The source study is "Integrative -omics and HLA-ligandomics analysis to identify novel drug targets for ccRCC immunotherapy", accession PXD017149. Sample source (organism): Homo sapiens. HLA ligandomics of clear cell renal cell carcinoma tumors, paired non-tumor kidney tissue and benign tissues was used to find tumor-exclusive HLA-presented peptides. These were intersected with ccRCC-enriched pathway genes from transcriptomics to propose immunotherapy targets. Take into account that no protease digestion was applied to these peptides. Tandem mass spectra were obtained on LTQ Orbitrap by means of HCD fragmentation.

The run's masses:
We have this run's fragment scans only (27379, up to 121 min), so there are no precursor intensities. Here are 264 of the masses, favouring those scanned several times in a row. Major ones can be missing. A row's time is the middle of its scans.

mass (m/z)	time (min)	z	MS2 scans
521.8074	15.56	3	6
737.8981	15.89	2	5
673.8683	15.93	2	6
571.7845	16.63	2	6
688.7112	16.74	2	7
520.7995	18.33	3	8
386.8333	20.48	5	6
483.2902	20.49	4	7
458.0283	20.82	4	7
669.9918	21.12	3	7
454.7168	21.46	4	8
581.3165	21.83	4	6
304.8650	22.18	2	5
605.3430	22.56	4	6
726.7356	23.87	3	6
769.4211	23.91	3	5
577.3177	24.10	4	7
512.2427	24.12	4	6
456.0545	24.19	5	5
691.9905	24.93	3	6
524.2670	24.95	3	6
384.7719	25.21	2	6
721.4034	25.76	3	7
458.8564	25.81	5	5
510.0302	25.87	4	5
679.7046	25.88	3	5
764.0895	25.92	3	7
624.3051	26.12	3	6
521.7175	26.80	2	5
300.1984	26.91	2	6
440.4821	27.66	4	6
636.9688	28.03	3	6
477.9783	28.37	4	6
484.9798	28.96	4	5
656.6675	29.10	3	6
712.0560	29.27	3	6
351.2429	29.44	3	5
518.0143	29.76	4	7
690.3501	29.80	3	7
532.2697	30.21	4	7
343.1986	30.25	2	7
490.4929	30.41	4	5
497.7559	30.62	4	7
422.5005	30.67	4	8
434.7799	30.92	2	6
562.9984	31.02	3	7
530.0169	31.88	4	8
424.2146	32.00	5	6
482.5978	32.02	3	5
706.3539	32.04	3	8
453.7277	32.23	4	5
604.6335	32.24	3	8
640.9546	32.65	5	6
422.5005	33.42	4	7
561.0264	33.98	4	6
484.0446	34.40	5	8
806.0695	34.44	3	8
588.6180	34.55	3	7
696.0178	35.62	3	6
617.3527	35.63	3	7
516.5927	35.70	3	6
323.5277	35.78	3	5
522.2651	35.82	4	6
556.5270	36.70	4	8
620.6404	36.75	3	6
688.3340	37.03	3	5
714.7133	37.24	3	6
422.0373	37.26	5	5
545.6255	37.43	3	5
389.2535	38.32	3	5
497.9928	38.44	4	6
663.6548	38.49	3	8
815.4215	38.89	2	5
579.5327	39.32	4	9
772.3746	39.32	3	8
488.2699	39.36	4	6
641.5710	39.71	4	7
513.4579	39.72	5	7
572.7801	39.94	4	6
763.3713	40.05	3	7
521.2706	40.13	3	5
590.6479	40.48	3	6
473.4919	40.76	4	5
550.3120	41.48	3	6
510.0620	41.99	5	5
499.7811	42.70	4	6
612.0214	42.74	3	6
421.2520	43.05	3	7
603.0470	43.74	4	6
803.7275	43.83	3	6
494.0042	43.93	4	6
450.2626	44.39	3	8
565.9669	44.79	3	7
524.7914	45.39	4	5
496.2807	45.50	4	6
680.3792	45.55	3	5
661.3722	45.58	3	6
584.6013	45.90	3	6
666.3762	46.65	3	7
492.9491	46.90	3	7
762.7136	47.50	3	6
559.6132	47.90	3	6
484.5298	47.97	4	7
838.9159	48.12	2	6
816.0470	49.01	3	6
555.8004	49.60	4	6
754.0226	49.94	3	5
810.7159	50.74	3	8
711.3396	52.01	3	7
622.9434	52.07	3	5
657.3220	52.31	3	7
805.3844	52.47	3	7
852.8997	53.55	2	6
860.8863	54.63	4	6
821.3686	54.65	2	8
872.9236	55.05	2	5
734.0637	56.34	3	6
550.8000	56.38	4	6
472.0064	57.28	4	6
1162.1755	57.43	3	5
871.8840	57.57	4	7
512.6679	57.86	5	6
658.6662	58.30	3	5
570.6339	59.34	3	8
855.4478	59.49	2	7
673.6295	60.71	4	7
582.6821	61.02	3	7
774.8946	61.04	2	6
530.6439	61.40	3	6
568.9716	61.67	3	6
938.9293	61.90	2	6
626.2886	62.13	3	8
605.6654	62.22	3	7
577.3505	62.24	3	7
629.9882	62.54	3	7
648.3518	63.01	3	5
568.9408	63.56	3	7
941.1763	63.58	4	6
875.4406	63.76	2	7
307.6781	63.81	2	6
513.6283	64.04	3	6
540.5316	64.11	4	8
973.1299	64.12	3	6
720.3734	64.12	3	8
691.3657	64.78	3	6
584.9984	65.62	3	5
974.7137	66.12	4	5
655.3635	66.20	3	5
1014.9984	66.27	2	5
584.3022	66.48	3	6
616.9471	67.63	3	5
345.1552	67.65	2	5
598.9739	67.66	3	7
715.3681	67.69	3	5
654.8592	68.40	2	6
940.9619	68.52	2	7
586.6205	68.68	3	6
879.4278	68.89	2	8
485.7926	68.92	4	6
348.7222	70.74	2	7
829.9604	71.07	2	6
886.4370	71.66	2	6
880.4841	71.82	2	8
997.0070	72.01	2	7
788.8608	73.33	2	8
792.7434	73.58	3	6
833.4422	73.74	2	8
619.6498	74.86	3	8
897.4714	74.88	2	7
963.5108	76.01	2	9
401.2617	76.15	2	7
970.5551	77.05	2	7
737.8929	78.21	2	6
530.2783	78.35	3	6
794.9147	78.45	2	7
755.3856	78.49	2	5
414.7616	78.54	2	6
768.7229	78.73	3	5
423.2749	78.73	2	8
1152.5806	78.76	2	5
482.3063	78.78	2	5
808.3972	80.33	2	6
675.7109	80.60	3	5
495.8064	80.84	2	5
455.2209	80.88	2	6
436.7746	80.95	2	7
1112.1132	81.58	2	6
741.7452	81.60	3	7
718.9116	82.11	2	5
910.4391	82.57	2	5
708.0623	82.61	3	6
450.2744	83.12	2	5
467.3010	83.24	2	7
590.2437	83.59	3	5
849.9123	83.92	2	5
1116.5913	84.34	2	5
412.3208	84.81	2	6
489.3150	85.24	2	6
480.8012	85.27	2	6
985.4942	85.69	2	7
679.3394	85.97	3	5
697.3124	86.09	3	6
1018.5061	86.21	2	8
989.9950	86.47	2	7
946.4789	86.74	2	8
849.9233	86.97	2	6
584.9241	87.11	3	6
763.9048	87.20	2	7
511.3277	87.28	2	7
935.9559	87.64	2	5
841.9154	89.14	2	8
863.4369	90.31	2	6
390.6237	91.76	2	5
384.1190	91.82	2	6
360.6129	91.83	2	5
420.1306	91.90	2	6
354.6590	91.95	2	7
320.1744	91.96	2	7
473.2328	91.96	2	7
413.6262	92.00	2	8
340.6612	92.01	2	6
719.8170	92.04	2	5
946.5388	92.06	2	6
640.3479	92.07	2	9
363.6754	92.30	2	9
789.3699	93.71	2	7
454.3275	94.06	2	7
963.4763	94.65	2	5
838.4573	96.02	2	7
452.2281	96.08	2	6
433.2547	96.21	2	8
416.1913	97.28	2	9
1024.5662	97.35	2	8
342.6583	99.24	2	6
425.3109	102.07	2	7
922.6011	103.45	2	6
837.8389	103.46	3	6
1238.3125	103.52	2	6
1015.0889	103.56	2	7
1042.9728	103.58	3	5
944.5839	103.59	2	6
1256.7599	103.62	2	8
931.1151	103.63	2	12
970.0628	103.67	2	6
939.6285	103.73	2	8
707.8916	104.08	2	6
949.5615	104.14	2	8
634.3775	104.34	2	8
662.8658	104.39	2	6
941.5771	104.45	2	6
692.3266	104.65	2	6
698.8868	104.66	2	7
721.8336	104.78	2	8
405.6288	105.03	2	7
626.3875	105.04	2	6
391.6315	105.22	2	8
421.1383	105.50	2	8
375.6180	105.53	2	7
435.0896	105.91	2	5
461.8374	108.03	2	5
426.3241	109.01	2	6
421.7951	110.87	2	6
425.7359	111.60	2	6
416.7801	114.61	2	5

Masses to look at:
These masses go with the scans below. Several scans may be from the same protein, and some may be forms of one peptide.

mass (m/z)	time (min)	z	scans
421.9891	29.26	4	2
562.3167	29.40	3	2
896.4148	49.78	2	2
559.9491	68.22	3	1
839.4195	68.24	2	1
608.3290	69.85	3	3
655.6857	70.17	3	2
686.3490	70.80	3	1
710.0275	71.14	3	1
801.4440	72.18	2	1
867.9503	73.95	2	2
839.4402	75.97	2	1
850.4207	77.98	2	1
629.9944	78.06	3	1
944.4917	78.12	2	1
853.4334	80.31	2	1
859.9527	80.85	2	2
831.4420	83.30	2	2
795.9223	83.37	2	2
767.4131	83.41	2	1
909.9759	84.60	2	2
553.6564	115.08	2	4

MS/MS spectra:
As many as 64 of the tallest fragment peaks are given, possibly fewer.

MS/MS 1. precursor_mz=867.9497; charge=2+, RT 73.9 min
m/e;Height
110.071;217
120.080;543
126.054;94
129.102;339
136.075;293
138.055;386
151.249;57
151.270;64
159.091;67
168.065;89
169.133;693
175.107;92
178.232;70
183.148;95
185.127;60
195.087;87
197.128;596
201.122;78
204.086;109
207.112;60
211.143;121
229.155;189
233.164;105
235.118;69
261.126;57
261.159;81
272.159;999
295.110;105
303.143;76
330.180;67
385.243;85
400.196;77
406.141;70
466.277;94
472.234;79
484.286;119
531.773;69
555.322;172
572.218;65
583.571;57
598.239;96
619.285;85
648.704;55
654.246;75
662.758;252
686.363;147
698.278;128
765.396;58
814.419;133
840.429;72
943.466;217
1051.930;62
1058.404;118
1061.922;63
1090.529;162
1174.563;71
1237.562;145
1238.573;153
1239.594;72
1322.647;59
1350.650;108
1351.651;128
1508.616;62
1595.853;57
Interpreted peaks:
- 272.159: y3+
- 120.080: immonium F
- 943.466: b9+
- 555.322: b6+
- 1090.529: b10+
- 1238.573: b11+ isotope
- 686.363: b7+
- 1237.562: b11+
- 814.419: b8+
- 1351.651: b12+ isotope
- 484.286: b5+
- 1350.650: b12+
- 466.277: b5-H2O+
- 175.107: y2+
- 619.285: b11++
- 385.243: y4+
- 472.234: b9++
- 1322.647: a12+
- 1595.853: b15-CH4SO+
Best match: AGNKLAMQEFM[Oxidation]ILPVG
Confidence: 99%
Could also be: none
From: Alpha-enolase (ENO1, P06733) (or a close relative)

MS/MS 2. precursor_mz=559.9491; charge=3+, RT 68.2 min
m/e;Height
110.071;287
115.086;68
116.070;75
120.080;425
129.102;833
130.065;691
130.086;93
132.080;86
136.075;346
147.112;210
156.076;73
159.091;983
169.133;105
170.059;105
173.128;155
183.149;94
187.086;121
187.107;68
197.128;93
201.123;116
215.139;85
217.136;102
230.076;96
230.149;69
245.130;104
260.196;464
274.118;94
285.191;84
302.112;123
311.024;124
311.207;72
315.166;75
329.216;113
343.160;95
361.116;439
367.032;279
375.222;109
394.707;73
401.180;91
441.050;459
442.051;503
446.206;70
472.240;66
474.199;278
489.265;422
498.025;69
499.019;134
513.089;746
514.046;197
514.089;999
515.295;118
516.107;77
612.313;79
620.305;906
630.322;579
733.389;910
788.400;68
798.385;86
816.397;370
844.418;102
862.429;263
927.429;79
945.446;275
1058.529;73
Interpreted peaks:
- 159.091: immonium W
- 733.389: y6+
- 620.305: y5+
- 129.102: y1-H2O+
- 630.322: b5+
- 260.196: y2+
- 361.116: int MND
- 489.265: y4+
- 816.397: b6+
- 474.199: int LMND
- 945.446: b7+
- 862.429: y7+
- 147.112: y1+
- 173.128: int TV-CO
- 302.112: int WD
- 515.295: b4+
- 201.123: int TV
- 329.216: b3+
- 375.222: y3+
- 245.130: int LM
- 217.136: int LM-CO
- 844.418: y7-H2O+
- 230.076: int ND
- 343.160: int NDI
- 274.118: int WD-CO
- 130.086: y1-NH3+
- 401.180: int VWD
- 798.385: b6-H2O+
- 927.429: b7-H2O+
- 612.313: b5-H2O+
- 1058.529: b8+
- 311.207: b3-H2O+
- 230.149: b2+
- 788.400: a6+
- 472.240: y4-NH3+
Best match: KTVWDWELMNDIK
Confidence: 99%
Could also be: none
From: Endoplasmin (HSP90B1, P14625)

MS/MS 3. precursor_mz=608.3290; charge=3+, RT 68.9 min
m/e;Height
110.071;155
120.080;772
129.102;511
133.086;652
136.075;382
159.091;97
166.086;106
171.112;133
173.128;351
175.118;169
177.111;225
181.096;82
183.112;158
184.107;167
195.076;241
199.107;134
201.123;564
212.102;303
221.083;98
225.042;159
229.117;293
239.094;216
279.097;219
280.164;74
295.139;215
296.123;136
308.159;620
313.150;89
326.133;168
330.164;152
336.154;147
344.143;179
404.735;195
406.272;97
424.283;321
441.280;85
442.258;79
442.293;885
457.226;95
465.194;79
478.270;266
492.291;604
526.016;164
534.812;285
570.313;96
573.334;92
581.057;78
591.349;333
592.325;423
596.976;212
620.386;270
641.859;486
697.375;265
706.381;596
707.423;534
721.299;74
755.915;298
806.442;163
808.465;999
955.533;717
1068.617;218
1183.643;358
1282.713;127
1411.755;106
Interpreted peaks:
- 808.465: y7+
- 120.080: immonium F
- 955.533: y8+
- 492.291: y4+
- 706.381: y12++
- 201.123: int TV
- 707.423: y6+
- 641.859: y11++
- 592.325: y10++
- 1183.643: y10+
- 173.128: int TV-CO
- 212.102: b2+
- 755.915: y13++
- 229.117: int VE
- 534.812: y9++
- 620.386: y5+
- 478.270: y8++
- 697.375: y12-H2O++
- 195.076: b2-NH3+
- 1068.617: y9+
- 295.139: b3-H2O+
- 404.735: y7++
- 344.143: int EVD
- 175.118: y1+
- 326.133: int EVD-H2O
- 184.107: a2+
- 806.442: y14++
- 183.112: int TV-H2O
- 330.164: int TVE
- 336.154: int FTS
- 296.123: b3-NH3+
- 199.107: int PT
- 171.112: int GL
- 1282.713: y11+
- 1411.755: y12+
- 570.313: y15+++
- 457.226: int EVDL
- 313.150: b3+
- 181.096: int PT-H2O
Best match: NPTVEVDLFTSKGLFR
Confidence: 99%
Could also be: none
From: Alpha-enolase (ENO1, P06733)

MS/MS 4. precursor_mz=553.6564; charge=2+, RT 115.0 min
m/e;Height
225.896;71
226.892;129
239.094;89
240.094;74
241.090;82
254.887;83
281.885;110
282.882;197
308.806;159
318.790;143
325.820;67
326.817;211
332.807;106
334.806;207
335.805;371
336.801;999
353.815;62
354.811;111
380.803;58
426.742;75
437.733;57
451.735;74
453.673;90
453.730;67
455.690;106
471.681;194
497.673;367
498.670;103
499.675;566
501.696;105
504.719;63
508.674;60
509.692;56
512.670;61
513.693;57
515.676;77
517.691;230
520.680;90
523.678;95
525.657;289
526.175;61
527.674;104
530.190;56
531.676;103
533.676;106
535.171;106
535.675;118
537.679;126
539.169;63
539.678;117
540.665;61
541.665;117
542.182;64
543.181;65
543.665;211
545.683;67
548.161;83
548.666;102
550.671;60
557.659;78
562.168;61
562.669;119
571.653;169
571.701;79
Interpreted peaks: nothing assigned
Best match: none found

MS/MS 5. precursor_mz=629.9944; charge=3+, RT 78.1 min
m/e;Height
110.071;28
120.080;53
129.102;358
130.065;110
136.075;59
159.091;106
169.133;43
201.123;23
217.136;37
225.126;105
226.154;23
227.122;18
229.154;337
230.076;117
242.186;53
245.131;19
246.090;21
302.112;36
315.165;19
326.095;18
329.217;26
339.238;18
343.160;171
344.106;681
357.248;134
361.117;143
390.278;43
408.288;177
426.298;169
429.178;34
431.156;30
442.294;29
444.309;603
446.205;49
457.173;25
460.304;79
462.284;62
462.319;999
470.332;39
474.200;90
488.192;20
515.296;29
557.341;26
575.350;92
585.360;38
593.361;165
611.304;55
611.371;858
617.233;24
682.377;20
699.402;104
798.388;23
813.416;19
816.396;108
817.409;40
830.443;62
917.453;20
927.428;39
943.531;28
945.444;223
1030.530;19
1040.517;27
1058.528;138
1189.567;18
Compared with scan 2, the neutral mass is about 210.14 Da heavier. Recurring here: scan 2's b3+, b4+, b6+, b7+ and b8+. Moved by the same mass: scan 2's y1+ to 357.248 (y3+ here), y2+ to 470.332 (y4+ here), y3+ to 585.360 (y5+ here), y4+ to 699.402 (y6+ here), y5+ to 830.443 (y7+ here).
Interpreted peaks:
- 229.154: y2+
- 945.444: b7+
- 343.160: int NDI
- 361.117: int MND
- 1058.528: b8+
- 357.248: y3+
- 816.396: b6+
- 159.091: immonium W
- 699.402: y6+
- 474.200: int LMND
- 830.443: y7+
- 927.428: b7-H2O+
- 470.332: y4+
- 585.360: y5+
- 431.156: int DWE
- 515.296: b4+
- 943.531: y8+
- 1040.517: b8-H2O+
- 329.217: b3+
- 617.233: int WDWE
- 798.388: b6-H2O+
- 682.377: y6-NH3+
- 488.192: int WDW
- 917.453: a7+
- 813.416: y7-NH3+
- 1030.530: a8+
- 1189.567: b9+
- 339.238: y3-H2O+
Best match: KTVWDWELMNDIKPI
Confidence: 99%
Could also be: none
From: Endoplasmin (HSP90B1, P14625)

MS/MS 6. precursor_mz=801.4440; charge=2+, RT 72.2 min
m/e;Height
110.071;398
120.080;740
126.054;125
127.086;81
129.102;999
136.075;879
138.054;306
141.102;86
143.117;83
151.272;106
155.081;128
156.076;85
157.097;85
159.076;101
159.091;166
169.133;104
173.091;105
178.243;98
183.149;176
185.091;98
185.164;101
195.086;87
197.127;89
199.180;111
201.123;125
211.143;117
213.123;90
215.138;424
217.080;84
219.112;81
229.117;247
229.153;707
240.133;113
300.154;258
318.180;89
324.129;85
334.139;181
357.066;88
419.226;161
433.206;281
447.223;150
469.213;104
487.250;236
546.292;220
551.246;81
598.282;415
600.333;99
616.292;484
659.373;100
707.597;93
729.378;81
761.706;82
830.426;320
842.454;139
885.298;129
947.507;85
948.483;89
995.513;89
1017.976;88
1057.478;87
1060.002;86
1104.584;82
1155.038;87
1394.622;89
Interpreted peaks:
- 120.080: immonium F
- 616.292: int PSSSKE
- 215.138: y2+
- 830.426: y8+
- 433.206: int DAFV
- 300.154: b3+
- 229.117: b2+
- 487.250: int PSSSK
- 546.292: b5+
- 334.139: int DAF
- 419.226: a4+
- 447.223: b4+
- 201.123: a2+
- 659.373: b6+
- 197.127: y2-H2O+
- 318.180: int AFV
Best match: IDAFVLLPSSSKEPV
Confidence: 95%
Could also be: none
From: Lipopolysaccharide-binding protein (LBP, P18428)

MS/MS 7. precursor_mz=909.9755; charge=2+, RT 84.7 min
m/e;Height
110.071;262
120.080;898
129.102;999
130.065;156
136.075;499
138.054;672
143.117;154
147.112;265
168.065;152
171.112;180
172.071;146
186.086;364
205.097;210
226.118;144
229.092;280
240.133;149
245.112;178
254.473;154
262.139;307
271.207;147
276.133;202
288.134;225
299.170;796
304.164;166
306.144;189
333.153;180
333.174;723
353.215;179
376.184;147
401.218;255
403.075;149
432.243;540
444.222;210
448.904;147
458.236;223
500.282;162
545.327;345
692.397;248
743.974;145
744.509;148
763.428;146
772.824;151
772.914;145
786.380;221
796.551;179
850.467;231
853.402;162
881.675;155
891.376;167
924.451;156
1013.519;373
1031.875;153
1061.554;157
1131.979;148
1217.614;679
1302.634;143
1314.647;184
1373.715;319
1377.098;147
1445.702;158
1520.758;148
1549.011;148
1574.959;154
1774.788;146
Interpreted peaks:
- 129.102: y1-H2O+
- 120.080: immonium F
- 299.170: b3+
- 333.174: y3+
- 1217.614: y11+
- 432.243: y4+
- 136.075: immonium Y
- 1013.519: y9+
- 186.086: int GQ
- 545.327: y5+
- 1373.715: y13+
- 262.139: y2+
- 147.112: y1+
- 692.397: y6+
- 850.467: y8+
- 288.134: int SAF-H2O
- 205.097: int FG
- 276.133: int QF
- 306.144: int SAF
- 171.112: b2+
- 333.153: int GQF
- 245.112: y2-NH3+
- 304.164: int FGV
- 143.117: a2+
- 1520.758: y14+
- 763.428: y7+
Best match: IGQFGVGFYSAFLVADK
Confidence: 99%
Could also be: none
From: Endoplasmin (HSP90B1, P14625)

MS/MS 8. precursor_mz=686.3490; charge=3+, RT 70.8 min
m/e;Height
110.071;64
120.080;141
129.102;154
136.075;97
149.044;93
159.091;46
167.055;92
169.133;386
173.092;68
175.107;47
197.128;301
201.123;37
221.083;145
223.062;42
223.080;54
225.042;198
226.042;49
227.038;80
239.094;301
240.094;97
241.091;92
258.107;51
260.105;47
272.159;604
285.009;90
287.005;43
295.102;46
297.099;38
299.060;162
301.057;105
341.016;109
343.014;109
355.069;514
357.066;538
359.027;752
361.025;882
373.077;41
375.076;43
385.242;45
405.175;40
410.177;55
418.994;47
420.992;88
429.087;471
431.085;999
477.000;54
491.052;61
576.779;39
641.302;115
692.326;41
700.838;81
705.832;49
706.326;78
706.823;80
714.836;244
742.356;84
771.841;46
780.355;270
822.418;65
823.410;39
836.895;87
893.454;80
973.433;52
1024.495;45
Relative to scan 1, this peptide measures about 322.14 Da heavier. Recurring here: that scan's y2+, y3+ and y4+. Moved by the same mass, divided by the ion's charge: that scan's b11++ to 780.355 (b15++ here).
Interpreted peaks:
- 272.159: y3+
- 780.355: b15++
- 714.836: b14++
- 120.080: immonium F
- 641.302: b13++
- 836.895: b16++
- 893.454: b10+
- 706.823: b14-NH3++ isotope
- 706.326: b14-NH3++
- 822.418: b9+
- 110.071: immonium H
- 410.177: b5+
- 705.832: b14-H2O++
- 175.107: y2+
- 771.841: b15-NH3++
- 385.242: y4+
- 1024.495: b11+
- 405.175: int QEF
- 576.779: b12++
Best match: GGSHAGNKLAMQEFMILPVG
Confidence: 99%
Could also be: none
From: Alpha-enolase (ENO1, P06733) (or a close relative)

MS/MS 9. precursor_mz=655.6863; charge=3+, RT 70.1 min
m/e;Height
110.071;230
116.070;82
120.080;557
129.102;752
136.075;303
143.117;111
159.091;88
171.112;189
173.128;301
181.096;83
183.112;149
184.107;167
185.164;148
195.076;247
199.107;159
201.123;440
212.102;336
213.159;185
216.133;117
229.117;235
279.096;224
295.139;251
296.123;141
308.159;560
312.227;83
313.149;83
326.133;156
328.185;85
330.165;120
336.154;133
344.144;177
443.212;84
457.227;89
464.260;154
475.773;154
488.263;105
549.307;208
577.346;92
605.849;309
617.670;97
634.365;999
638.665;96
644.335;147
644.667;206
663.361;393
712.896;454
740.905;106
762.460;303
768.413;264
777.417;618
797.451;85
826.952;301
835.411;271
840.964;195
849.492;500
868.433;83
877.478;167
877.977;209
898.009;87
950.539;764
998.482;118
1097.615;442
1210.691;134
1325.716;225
Against scan 3, the neutral mass is about 142.07 Da heavier. Recurring here: that scan's b2+ and b3+. Shifted by that mass, divided by the ion's charge: that scan's y4+ to 634.365 (y6+ here), y5+ to 762.460 (y7+ here), y6+ to 849.492 (y8+ here), y7+ to 950.539 (y9+ here), y7++ to 475.773 (y9++ here).
Interpreted peaks:
- 634.365: y6+
- 950.539: y9+
- 777.417: y14++
- 120.080: immonium F
- 849.492: y8+
- 712.896: y13++
- 1097.615: y10+
- 201.123: int TV
- 663.361: y12++
- 212.102: b2+
- 605.849: y11++
- 762.460: y7+
- 826.952: y15++
- 173.128: int TV-CO
- 768.413: y14-H2O++
- 295.139: b3-H2O+
- 195.076: b2-NH3+
- 229.117: int VE
- 1325.716: y12+
- 877.977: y16++ isotope
- 549.307: y10++
- 171.112: int GL
- 344.144: int EVD
- 184.107: a2+
- 877.478: y16++
- 199.107: int PT
- 326.133: int EVD-H2O
- 475.773: y9++
- 464.260: y4+
- 183.112: int TV-H2O
- 296.123: b3-NH3+
- 1210.691: y11+
- 336.154: int FTS
- 330.165: int TVE
- 998.482: b9-NH3+
- 216.133: int SK
- 143.117: int GL-CO
- 617.670: y17+++
- 577.346: y5+
- 457.227: int EVDL
- 328.185: int VEV
- 443.212: int VEVD
- 313.149: b3+
- 181.096: int PT-H2O
- 868.433: b8+
Best match: NPTVEVDLFTSKGLFRAA
Confidence: 99%
Could also be: none
From: Alpha-enolase (ENO1, P06733)

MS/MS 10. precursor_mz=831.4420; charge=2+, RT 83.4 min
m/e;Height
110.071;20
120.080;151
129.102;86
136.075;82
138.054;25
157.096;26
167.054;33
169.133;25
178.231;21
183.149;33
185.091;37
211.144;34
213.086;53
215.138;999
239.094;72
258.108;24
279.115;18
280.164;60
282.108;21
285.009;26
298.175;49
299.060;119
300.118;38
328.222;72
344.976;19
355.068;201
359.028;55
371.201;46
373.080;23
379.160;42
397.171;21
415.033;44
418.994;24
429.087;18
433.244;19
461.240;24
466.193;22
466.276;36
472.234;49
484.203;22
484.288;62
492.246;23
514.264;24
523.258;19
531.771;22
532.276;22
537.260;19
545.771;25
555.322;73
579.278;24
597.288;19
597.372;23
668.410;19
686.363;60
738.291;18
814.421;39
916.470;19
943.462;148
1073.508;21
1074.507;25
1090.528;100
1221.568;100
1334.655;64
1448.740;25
Compared with scan 1, the neutral mass is about 73.02 Da lighter. Recurring here: that scan's b5+, b6+, b7+, b8+, b9+, b9++ and b10+.
Interpreted peaks:
- 215.138: y2+
- 120.080: immonium F
- 943.462: b9+
- 1090.528: b10+
- 1221.568: b11+
- 555.322: b6+
- 328.222: y3+
- 1334.655: b12+
- 484.288: b5+
- 686.363: b7+
- 472.234: b9++
- 371.201: b4+
- 814.421: b8+
- 466.276: b5-H2O+
- 211.144: int LP
- 183.149: int LP-CO
- 545.771: b10++
- 1074.507: b10-NH3+ isotope
- 258.108: int QE
- 1073.508: b10-NH3+
- 537.260: b10-NH3++
- 279.115: int FM
Best match: AGNKLAMQEFMILPV
Confidence: 99%
Could also be: none
From: Alpha-enolase (ENO1, P06733) (or a close relative)

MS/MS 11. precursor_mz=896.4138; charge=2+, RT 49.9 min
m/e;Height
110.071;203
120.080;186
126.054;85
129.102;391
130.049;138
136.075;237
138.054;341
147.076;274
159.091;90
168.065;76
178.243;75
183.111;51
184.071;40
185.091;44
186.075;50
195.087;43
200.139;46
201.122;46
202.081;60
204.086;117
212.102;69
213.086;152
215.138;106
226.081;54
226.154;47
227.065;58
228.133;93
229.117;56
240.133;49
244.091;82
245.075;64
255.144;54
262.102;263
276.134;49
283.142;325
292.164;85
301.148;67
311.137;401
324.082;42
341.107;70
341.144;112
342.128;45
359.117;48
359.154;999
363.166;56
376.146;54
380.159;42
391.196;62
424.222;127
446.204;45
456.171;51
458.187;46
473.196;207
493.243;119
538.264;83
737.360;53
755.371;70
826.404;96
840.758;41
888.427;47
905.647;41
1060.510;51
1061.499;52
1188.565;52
Interpreted peaks:
- 283.142: b4-H2O+
- 147.076: y1+
- 262.102: y2+
- 136.075: immonium Y
- 120.080: immonium F
- 130.049: y1-NH3+
- 826.404: b8+
- 244.091: y2-H2O+
- 755.371: b7+
- 301.148: b4+
- 245.075: y2-NH3+
- 202.081: b3+
- 363.166: int SFQ
- 376.146: y3+
- 737.360: b7-H2O+
- 1188.565: b11+
- 1060.510: b10+
- 359.117: y3-NH3+
- 458.187: int VEND
- 446.204: b5-H2O+
- 184.071: b3-H2O+
Best match: GGSVYKYASFQVENDQ
Confidence: 99%
Could also be: none
From: Protein transport protein Sec24C (SEC24C, P53992)

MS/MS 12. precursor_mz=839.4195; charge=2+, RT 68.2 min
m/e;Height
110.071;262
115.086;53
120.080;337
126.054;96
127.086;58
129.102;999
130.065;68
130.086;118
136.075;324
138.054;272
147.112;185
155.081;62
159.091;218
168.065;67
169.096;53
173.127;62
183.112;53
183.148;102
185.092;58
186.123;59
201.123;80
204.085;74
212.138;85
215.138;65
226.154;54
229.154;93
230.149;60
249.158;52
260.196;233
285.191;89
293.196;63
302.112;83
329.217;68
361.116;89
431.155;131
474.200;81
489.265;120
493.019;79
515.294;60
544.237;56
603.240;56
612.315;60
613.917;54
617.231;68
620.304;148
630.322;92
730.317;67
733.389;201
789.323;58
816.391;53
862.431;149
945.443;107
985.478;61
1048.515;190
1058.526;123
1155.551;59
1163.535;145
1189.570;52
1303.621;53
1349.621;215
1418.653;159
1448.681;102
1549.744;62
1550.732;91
Same neutral mass as scan 2, at another charge and at about the same time. Shared peaks include that scan's b7+, b8+, y1+, y2+, y4+, y5+, y6+ and y7+.
Interpreted peaks:
- 129.102: y1-H2O+
- 260.196: y2+
- 159.091: immonium W
- 1349.621: y10+
- 733.389: y6+
- 1048.515: y8+
- 147.112: y1+
- 862.431: y7+
- 620.304: y5+
- 1163.535: y9+
- 431.155: int DWE
- 1058.526: b8+
- 489.265: y4+
- 130.086: y1-NH3+
- 945.443: b7+
- 1448.681: y11+
- 630.322: b5+
- 361.116: int MND
- 212.138: b2-H2O+
- 302.112: int WD
- 474.200: int LMND
- 201.123: int TV
- 329.217: b3+
- 617.231: int WDWE
- 1549.744: y12+
- 173.127: int TV-CO
- 230.149: b2+
- 612.315: b5-H2O+
- 515.294: b4+
- 544.237: int DWEL
- 1303.621: b10+
- 183.112: int TV-H2O
- 1189.570: b9+
Best match: KTVWDWELMNDIK
Confidence: 99%
Could also be: none
From: Endoplasmin (HSP90B1, P14625)

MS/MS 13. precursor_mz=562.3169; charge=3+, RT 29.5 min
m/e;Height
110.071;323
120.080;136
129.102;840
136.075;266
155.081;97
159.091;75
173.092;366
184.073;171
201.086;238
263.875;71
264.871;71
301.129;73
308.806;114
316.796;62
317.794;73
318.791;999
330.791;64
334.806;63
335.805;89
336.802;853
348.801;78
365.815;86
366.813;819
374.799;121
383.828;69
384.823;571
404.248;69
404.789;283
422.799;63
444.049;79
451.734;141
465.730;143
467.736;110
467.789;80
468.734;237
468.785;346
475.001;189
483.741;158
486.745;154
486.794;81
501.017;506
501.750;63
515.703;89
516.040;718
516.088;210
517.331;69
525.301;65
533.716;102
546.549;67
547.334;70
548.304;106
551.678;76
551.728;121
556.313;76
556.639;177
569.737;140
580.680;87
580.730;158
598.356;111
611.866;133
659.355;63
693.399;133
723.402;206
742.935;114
Interpreted peaks:
- 129.102: y1-H2O+
- 173.092: a2+
- 110.071: immonium H
- 136.075: immonium Y
- 201.086: b2+
- 556.639: prec-NH3+++
- 693.399: y11++
- 611.866: y10++
- 742.935: y12++
- 556.313: prec-H2O+++
- 517.331: y4+
- 404.248: y3+
Best match: AEVYHNLKNVIKEK
Confidence: 90%
Could also be: none
From: Alpha-enolase (ENO1, P06733)

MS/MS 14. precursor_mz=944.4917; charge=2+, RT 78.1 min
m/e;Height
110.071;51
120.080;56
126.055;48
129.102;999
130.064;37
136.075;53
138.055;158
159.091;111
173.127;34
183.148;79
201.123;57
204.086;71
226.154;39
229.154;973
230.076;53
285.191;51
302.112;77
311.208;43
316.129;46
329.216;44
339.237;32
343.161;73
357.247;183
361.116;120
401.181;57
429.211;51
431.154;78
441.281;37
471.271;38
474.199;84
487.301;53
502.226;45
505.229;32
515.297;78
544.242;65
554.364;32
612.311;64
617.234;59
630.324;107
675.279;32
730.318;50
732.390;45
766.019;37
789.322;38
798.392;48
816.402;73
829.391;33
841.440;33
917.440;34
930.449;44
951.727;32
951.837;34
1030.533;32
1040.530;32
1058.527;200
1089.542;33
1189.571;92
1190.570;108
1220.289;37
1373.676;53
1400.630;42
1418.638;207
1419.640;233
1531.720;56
Same neutral mass as scan 5, in a different charge state and at about the same time. The peaks in common include that scan's b3+, b4+, b6+, b8+, b9+, y2+ and y3+.
Interpreted peaks:
- 229.154: y2+
- 1419.640: b11+ isotope
- 1418.638: b11+
- 1058.527: b8+
- 357.247: y3+
- 361.116: int MND
- 159.091: immonium W
- 1190.570: b9+ isotope
- 630.324: b5+
- 1189.571: b9+
- 474.199: int LMND
- 515.297: b4+
- 431.154: int DWE
- 816.402: b6+
- 343.161: int NDI
- 544.242: int DWEL
- 612.311: b5-H2O+
- 617.234: int WDWE
- 401.181: int VWD
- 1531.720: b12+
- 487.301: a4+
- 1373.676: y11+
- 429.211: int WEL
- 798.392: b6-H2O+
- 502.226: int TVWD
- 329.216: b3+
- 311.208: b3-H2O+
- 1400.630: b11-H2O+
- 1030.533: a8+
- 339.237: y3-H2O+
Best match: KTVWDWELMNDIKPI
Confidence: 99%
Could also be: none
From: Endoplasmin (HSP90B1, P14625)

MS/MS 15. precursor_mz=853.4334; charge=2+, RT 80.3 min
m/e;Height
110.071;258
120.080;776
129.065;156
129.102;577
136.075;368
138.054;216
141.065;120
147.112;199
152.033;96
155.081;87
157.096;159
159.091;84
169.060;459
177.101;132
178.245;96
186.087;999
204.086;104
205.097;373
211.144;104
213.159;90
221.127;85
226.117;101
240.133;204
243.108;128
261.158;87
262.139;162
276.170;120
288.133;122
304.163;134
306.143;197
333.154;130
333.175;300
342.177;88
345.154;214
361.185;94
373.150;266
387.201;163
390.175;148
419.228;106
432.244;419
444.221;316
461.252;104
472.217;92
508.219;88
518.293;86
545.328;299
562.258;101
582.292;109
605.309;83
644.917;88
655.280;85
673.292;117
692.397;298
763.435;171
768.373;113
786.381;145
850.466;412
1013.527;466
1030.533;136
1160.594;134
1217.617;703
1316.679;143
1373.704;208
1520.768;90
Compared with scan 7, this peptide measures about 113.08 Da lighter. The peaks in common include that scan's y4+, y5+, y6+, y7+, y8+, y9+, y11+ and y14+. Shifted by that mass: scan 7's b3+ to 186.087 (b2+ here).
Interpreted peaks:
- 186.087: b2+
- 120.080: immonium F
- 1217.617: y11+
- 129.102: y1-H2O+
- 1013.527: y9+
- 169.060: b2-NH3+
- 432.244: y4+
- 850.466: y8+
- 205.097: int FG
- 136.075: immonium Y
- 333.175: y3+
- 545.328: y5+
- 692.397: y6+
- 373.150: b4-NH3+
- 147.112: y1+
- 306.143: int SAF
- 763.435: y7+
- 262.139: y2+
- 157.096: int GV
- 390.175: b4+
- 1316.679: y12+
- 1160.594: y10+
- 304.163: int FGV
- 177.101: int FG-CO
- 333.154: b3+
- 288.133: int SAF-H2O
- 419.228: int SAFL
- 361.185: int FGVG
- 472.217: b5-NH3+
- 213.159: int LV
- 1520.768: y14+
- 261.158: int FL
Best match: GQFGVGFYSAFLVADK
Confidence: 99%
Could also be: none
From: Endoplasmin (HSP90B1, P14625)

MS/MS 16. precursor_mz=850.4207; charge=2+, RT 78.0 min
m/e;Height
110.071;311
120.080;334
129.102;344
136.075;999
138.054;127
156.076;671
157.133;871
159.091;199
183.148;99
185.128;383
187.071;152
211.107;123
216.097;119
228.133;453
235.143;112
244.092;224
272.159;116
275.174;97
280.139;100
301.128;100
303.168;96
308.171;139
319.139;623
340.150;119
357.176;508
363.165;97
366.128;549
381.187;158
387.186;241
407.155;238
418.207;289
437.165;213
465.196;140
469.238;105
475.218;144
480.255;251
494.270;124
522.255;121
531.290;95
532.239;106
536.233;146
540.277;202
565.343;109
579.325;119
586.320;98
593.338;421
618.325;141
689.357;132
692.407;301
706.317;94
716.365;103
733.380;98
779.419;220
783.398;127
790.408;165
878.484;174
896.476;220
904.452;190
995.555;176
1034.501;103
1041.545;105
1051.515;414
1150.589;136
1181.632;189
Interpreted peaks:
- 136.075: immonium Y
- 157.133: a2+
- 156.076: y1+
- 319.139: y2+
- 366.128: int SDY
- 1051.515: y9+
- 185.128: b2+
- 120.080: immonium F
- 110.071: immonium H
- 418.207: y3+
- 387.186: b4+
- 904.452: y8+
- 790.408: y7+
- 618.325: y5+
- 465.196: int SDYV
- 1150.589: y10+
- 689.357: y6+
- 216.097: int NT
- 272.159: b3+
- 532.239: b5-H2O+
- 1034.501: y9-NH3+
- 301.128: y2-H2O+
- 363.165: int FNT
- 531.290: y4+
Best match: AISDYVFNTASLVYH
Confidence: 99%
Could also be: none
From: Lipopolysaccharide-binding protein (LBP, P18428)
Probably mixed in: INEYWVLTAAHVVEG/2 at m/z 850.94, with b2+ 228.133, b3+ 357.176, y5+ 540.277, b5+ 706.317, y8+ 783.398, y9+ 896.476, y10+ 995.555, y11+ 1181.632

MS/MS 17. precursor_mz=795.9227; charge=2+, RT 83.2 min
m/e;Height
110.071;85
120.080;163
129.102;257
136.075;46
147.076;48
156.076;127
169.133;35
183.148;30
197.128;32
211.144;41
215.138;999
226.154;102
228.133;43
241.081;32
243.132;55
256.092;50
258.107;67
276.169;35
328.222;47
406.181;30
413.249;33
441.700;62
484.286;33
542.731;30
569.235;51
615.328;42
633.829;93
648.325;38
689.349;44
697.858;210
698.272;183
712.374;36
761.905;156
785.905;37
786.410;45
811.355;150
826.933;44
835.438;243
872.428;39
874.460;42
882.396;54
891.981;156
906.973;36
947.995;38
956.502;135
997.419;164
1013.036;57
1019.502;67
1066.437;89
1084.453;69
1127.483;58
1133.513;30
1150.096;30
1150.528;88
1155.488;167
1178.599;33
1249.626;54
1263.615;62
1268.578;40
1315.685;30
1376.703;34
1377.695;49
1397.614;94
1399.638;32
Against scan 10, the neutral mass is about 71.04 Da lighter. Shared peaks include that scan's y2+ and y3+. Moved by the same mass: scan 10's b5+ to 413.249 (b4+ here), b6+ to 484.286 (b5+ here), b7+ to 615.328 (b6+ here), b9+ to 872.428 (b8+ here), b10+ to 1019.502 (b9+ here).
Interpreted peaks:
- 215.138: y2+
- 120.080: immonium F
- 1150.528: b10+
- 1019.502: b9+
- 1263.615: b11+
- 1377.695: b12+ isotope
- 328.222: y3+
- 615.328: b6+
- 872.428: b8+
- 1376.703: b12+
- 413.249: b4+
- 1178.599: y10+
- 484.286: b5+
- 197.128: y2-H2O+
- 1133.513: b10-NH3+
Best match: GNKLAMQEFMILPV
Confidence: 99%
Could also be: none
From: Alpha-enolase (ENO1, P06733) (or a close relative)

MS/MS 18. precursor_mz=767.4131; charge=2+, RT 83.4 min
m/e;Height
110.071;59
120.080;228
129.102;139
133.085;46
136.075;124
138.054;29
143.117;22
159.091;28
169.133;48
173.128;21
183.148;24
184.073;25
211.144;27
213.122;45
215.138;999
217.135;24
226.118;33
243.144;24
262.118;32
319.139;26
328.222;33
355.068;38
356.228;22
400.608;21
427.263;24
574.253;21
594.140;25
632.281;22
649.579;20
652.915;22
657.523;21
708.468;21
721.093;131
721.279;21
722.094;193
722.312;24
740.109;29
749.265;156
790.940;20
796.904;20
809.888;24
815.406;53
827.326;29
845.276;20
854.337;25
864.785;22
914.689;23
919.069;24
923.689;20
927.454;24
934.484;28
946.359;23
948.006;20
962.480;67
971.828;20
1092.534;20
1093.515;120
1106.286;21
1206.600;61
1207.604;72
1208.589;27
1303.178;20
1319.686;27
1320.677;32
Against scan 17, the neutral mass is about 57.02 Da lighter. Shared peaks include scan 17's y2+ and y3+. Shifted by that mass: scan 17's b4+ to 356.228 (b3+ here), b5+ to 427.263 (b4+ here), b8+ to 815.406 (b7+ here), b9+ to 962.480 (b8+ here), b10+ to 1093.515 (b9+ here).
Interpreted peaks:
- 215.138: y2+
- 120.080: immonium F
- 1093.515: b9+
- 1207.604: b10+ isotope
- 962.480: b8+
- 1206.600: b10+
- 815.406: b7+
- 226.118: b2-NH3+
- 328.222: y3+
- 934.484: a8+
- 211.144: int LP
- 1319.686: b11+
- 183.148: int LP-CO
- 427.263: b4+
- 243.144: b2+
- 356.228: b3+
Best match: NKLAMQEFMILPV
Confidence: 99%
Could also be: none
From: Alpha-enolase (ENO1, P06733) (or a close relative)

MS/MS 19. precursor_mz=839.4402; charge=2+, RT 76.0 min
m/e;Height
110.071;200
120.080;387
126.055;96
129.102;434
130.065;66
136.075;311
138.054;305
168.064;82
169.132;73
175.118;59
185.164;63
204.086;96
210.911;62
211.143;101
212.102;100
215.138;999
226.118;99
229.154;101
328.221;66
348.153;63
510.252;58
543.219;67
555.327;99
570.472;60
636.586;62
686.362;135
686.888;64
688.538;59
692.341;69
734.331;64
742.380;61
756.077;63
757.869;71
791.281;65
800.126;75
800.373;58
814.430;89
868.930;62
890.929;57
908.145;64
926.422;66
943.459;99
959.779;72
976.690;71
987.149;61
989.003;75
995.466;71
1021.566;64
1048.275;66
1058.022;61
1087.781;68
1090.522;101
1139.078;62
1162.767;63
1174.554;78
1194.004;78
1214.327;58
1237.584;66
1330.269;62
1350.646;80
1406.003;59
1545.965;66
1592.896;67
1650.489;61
Compared with scan 10, this peptide measures about 16.00 Da heavier. The peaks in common include that scan's b6+, b7+, b8+, b9+, b10+, y2+ and y3+. Shifted by that mass: scan 10's b11+ to 1237.584, b12+ to 1350.646.
Interpreted peaks:
- 215.138: y2+
- 120.080: immonium F
- 686.362: b7+
- 1090.522: b10+
- 555.327: b6+
- 943.459: b9+
- 814.430: b8+
- 1350.646: b12+
- 328.221: y3+
- 1237.584: b11+
- 926.422: b9-NH3+
Best match: AGNKLAMQEFM[Oxidation]ILPV
Confidence: 99%
Could also be: none
From: Alpha-enolase (ENO1, P06733) (or a close relative)

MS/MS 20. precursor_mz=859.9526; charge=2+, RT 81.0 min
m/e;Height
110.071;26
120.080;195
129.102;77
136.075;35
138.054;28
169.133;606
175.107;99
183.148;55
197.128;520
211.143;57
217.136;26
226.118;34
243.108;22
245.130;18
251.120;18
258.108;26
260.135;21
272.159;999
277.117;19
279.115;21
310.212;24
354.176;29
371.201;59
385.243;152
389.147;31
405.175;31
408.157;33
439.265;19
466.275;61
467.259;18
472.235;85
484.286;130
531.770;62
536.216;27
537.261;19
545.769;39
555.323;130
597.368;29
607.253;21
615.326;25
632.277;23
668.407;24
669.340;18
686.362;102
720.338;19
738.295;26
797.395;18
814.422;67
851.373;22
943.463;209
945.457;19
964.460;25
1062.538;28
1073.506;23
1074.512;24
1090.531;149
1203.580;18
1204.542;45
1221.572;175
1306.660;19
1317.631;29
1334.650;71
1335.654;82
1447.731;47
Relative to scan 1, this peptide measures about 15.99 Da lighter. Shared peaks include scan 1's b7+, b8+, b9+, b9++, b10+, y2+, y3+ and y4+. Shifted by that mass: scan 1's b11+ to 1221.572, b12+ to 1334.650.
Interpreted peaks:
- 272.159: y3+
- 169.133: int PV-CO
- 197.128: int PV
- 943.463: b9+
- 120.080: immonium F
- 1221.572: b11+
- 385.243: y4+
- 1090.531: b10+
- 555.323: b6+
- 484.286: b5+
- 686.362: b7+
- 175.107: y2+
- 472.235: b9++
- 1335.654: b12+ isotope
- 1334.650: b12+
- 814.422: b8+
- 466.275: b5-H2O+
- 371.201: b4+
- 211.143: int LP
- 183.148: int LP-CO
- 1447.731: b13+
- 1204.542: b11-NH3+
- 545.769: b10++
- 408.157: int EFM
- 405.175: int QEF
- 389.147: int MQE
- 1317.631: b12-NH3+
- 354.176: b4-NH3+
- 1062.538: a10+
- 536.216: int MQEF
- 217.136: int MI-CO
- 258.108: int QE
- 310.212: int LPV
- 1074.512: b10-NH3+ isotope
- 1073.506: b10-NH3+
- 243.108: b3+
- 279.115: int FM
- 1306.660: a12+
- 277.117: int EF
- 537.261: b10-NH3++
- 251.120: int FM-CO
- 669.340: b7-NH3+
- 797.395: b8-NH3+
- 245.130: int MI
- 467.259: b5-NH3+
Best match: AGNKLAMQEFMILPVG
Confidence: 99%
Could also be: none
From: Alpha-enolase (ENO1, P06733) (or a close relative)

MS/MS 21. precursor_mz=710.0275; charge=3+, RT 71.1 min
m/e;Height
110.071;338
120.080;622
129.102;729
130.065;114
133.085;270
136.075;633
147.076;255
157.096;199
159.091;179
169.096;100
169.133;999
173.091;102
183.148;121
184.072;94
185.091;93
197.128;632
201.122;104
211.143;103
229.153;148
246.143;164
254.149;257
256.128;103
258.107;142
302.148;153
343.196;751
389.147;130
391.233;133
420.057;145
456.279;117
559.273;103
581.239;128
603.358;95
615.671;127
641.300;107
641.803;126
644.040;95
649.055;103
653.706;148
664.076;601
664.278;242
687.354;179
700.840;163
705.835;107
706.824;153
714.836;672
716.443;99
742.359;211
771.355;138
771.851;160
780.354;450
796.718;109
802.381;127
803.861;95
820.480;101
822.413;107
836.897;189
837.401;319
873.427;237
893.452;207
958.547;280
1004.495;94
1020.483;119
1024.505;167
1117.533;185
Compared with scan 8, this peptide measures about 71.04 Da heavier. The peaks in common include that scan's b9+, b10+, b13++, b14++, b15++ and b16++. Shifted by that mass: that scan's y2+ to 246.143 (y3+ here), y3+ to 343.196 (y4+ here), y4+ to 456.279 (y5+ here).
Interpreted peaks:
- 343.196: y4+
- 714.836: b14++
- 120.080: immonium F
- 780.354: b15++
- 110.071: immonium H
- 837.401: b16++ isotope
- 254.149: int PVG
- 147.076: y2+
- 893.452: b10+
- 836.897: b16++
- 246.143: y3+
- 771.851: b15-H2O++ isotope
- 771.355: b15-H2O++
- 389.147: int MQE
- 581.239: b7+
- 641.803: b13++ isotope
- 456.279: y5+
- 705.835: b14-H2O++
- 822.413: b9+
- 641.300: b13++
- 184.072: b3-H2O+
Best match: GGSHAGNKLAMQEFMILPVGA
Confidence: 99%
Could also be: none
From: Alpha-enolase (ENO1, P06733) (or a close relative)

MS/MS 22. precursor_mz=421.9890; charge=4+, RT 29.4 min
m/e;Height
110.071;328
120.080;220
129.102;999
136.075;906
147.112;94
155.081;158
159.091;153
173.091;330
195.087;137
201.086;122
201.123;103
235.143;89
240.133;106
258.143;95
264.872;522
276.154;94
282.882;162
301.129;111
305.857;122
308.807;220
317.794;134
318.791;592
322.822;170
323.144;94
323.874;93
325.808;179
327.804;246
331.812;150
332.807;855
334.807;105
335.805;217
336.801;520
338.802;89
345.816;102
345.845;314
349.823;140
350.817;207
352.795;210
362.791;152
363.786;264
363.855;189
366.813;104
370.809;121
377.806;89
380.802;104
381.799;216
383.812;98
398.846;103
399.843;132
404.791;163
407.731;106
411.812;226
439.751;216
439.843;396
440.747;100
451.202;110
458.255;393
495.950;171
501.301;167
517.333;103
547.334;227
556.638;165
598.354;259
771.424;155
Interpreted peaks:
- 129.102: y1-H2O+
- 136.075: immonium Y
- 173.091: a2+
- 110.071: immonium H
- 201.086: b2+
- 517.333: y4+
- 258.143: y2-H2O+
- 147.112: y1+
- 276.154: y2+
Best match: AEVYHNLKNVIKEK
Confidence: 90%
Could also be: none
From: Alpha-enolase (ENO1, P06733)

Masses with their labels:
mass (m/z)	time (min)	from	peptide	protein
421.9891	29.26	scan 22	AEVYHNLKNVIKEK	ENO1
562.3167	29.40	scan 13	AEVYHNLKNVIKEK	ENO1
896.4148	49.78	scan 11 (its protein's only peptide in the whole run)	GGSVYKYASFQVENDQ	SEC24C (rests on one peptide)
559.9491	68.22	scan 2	KTVWDWELMNDIK	HSP90B1
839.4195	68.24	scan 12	KTVWDWELMNDIK	HSP90B1
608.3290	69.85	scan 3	NPTVEVDLFTSKGLFR	ENO1
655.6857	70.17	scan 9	NPTVEVDLFTSKGLFRAA	ENO1
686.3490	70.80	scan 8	GGSHAGNKLAMQEFMILPVG	ENO1 (or a close relative)
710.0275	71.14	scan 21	GGSHAGNKLAMQEFMILPVGA	ENO1 (or a close relative)
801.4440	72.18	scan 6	IDAFVLLPSSSKEPV	LBP
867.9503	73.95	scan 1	AGNKLAMQEFM[Oxidation]ILPVG	ENO1 (or a close relative)
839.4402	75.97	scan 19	AGNKLAMQEFM[Oxidation]ILPV	ENO1 (or a close relative)
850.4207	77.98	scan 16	AISDYVFNTASLVYH	LBP
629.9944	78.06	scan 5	KTVWDWELMNDIKPI	HSP90B1
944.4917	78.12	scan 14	KTVWDWELMNDIKPI	HSP90B1
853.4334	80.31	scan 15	GQFGVGFYSAFLVADK	HSP90B1
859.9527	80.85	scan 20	AGNKLAMQEFMILPVG	ENO1 (or a close relative)
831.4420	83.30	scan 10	AGNKLAMQEFMILPV	ENO1 (or a close relative)
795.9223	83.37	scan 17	GNKLAMQEFMILPV	ENO1 (or a close relative)
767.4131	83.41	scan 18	NKLAMQEFMILPV	ENO1 (or a close relative)
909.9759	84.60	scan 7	IGQFGVGFYSAFLVADK	HSP90B1
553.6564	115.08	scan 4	not assigned	-

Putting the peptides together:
- Scans 1, 3, 8, 9, 10, 13, 17, 18, 19, 20, 21 and 22: 9 peptides of Alpha-enolase (ENO1, P06733). These scans cover residues 17-34, 155-175 and 186-199 of its 434 residues. 6 of the peptides could also come from a close relative.
- Scans 2, 5, 7, 12, 14 and 15: 4 peptides of Endoplasmin (HSP90B1, P14625). These scans cover residues 192-208 and 328-342 of its 803 residues.
- Scans 6 and 16: 2 peptides of Lipopolysaccharide-binding protein (LBP, P18428). These scans cover residues 280-294 and 364-378 of its 481 residues.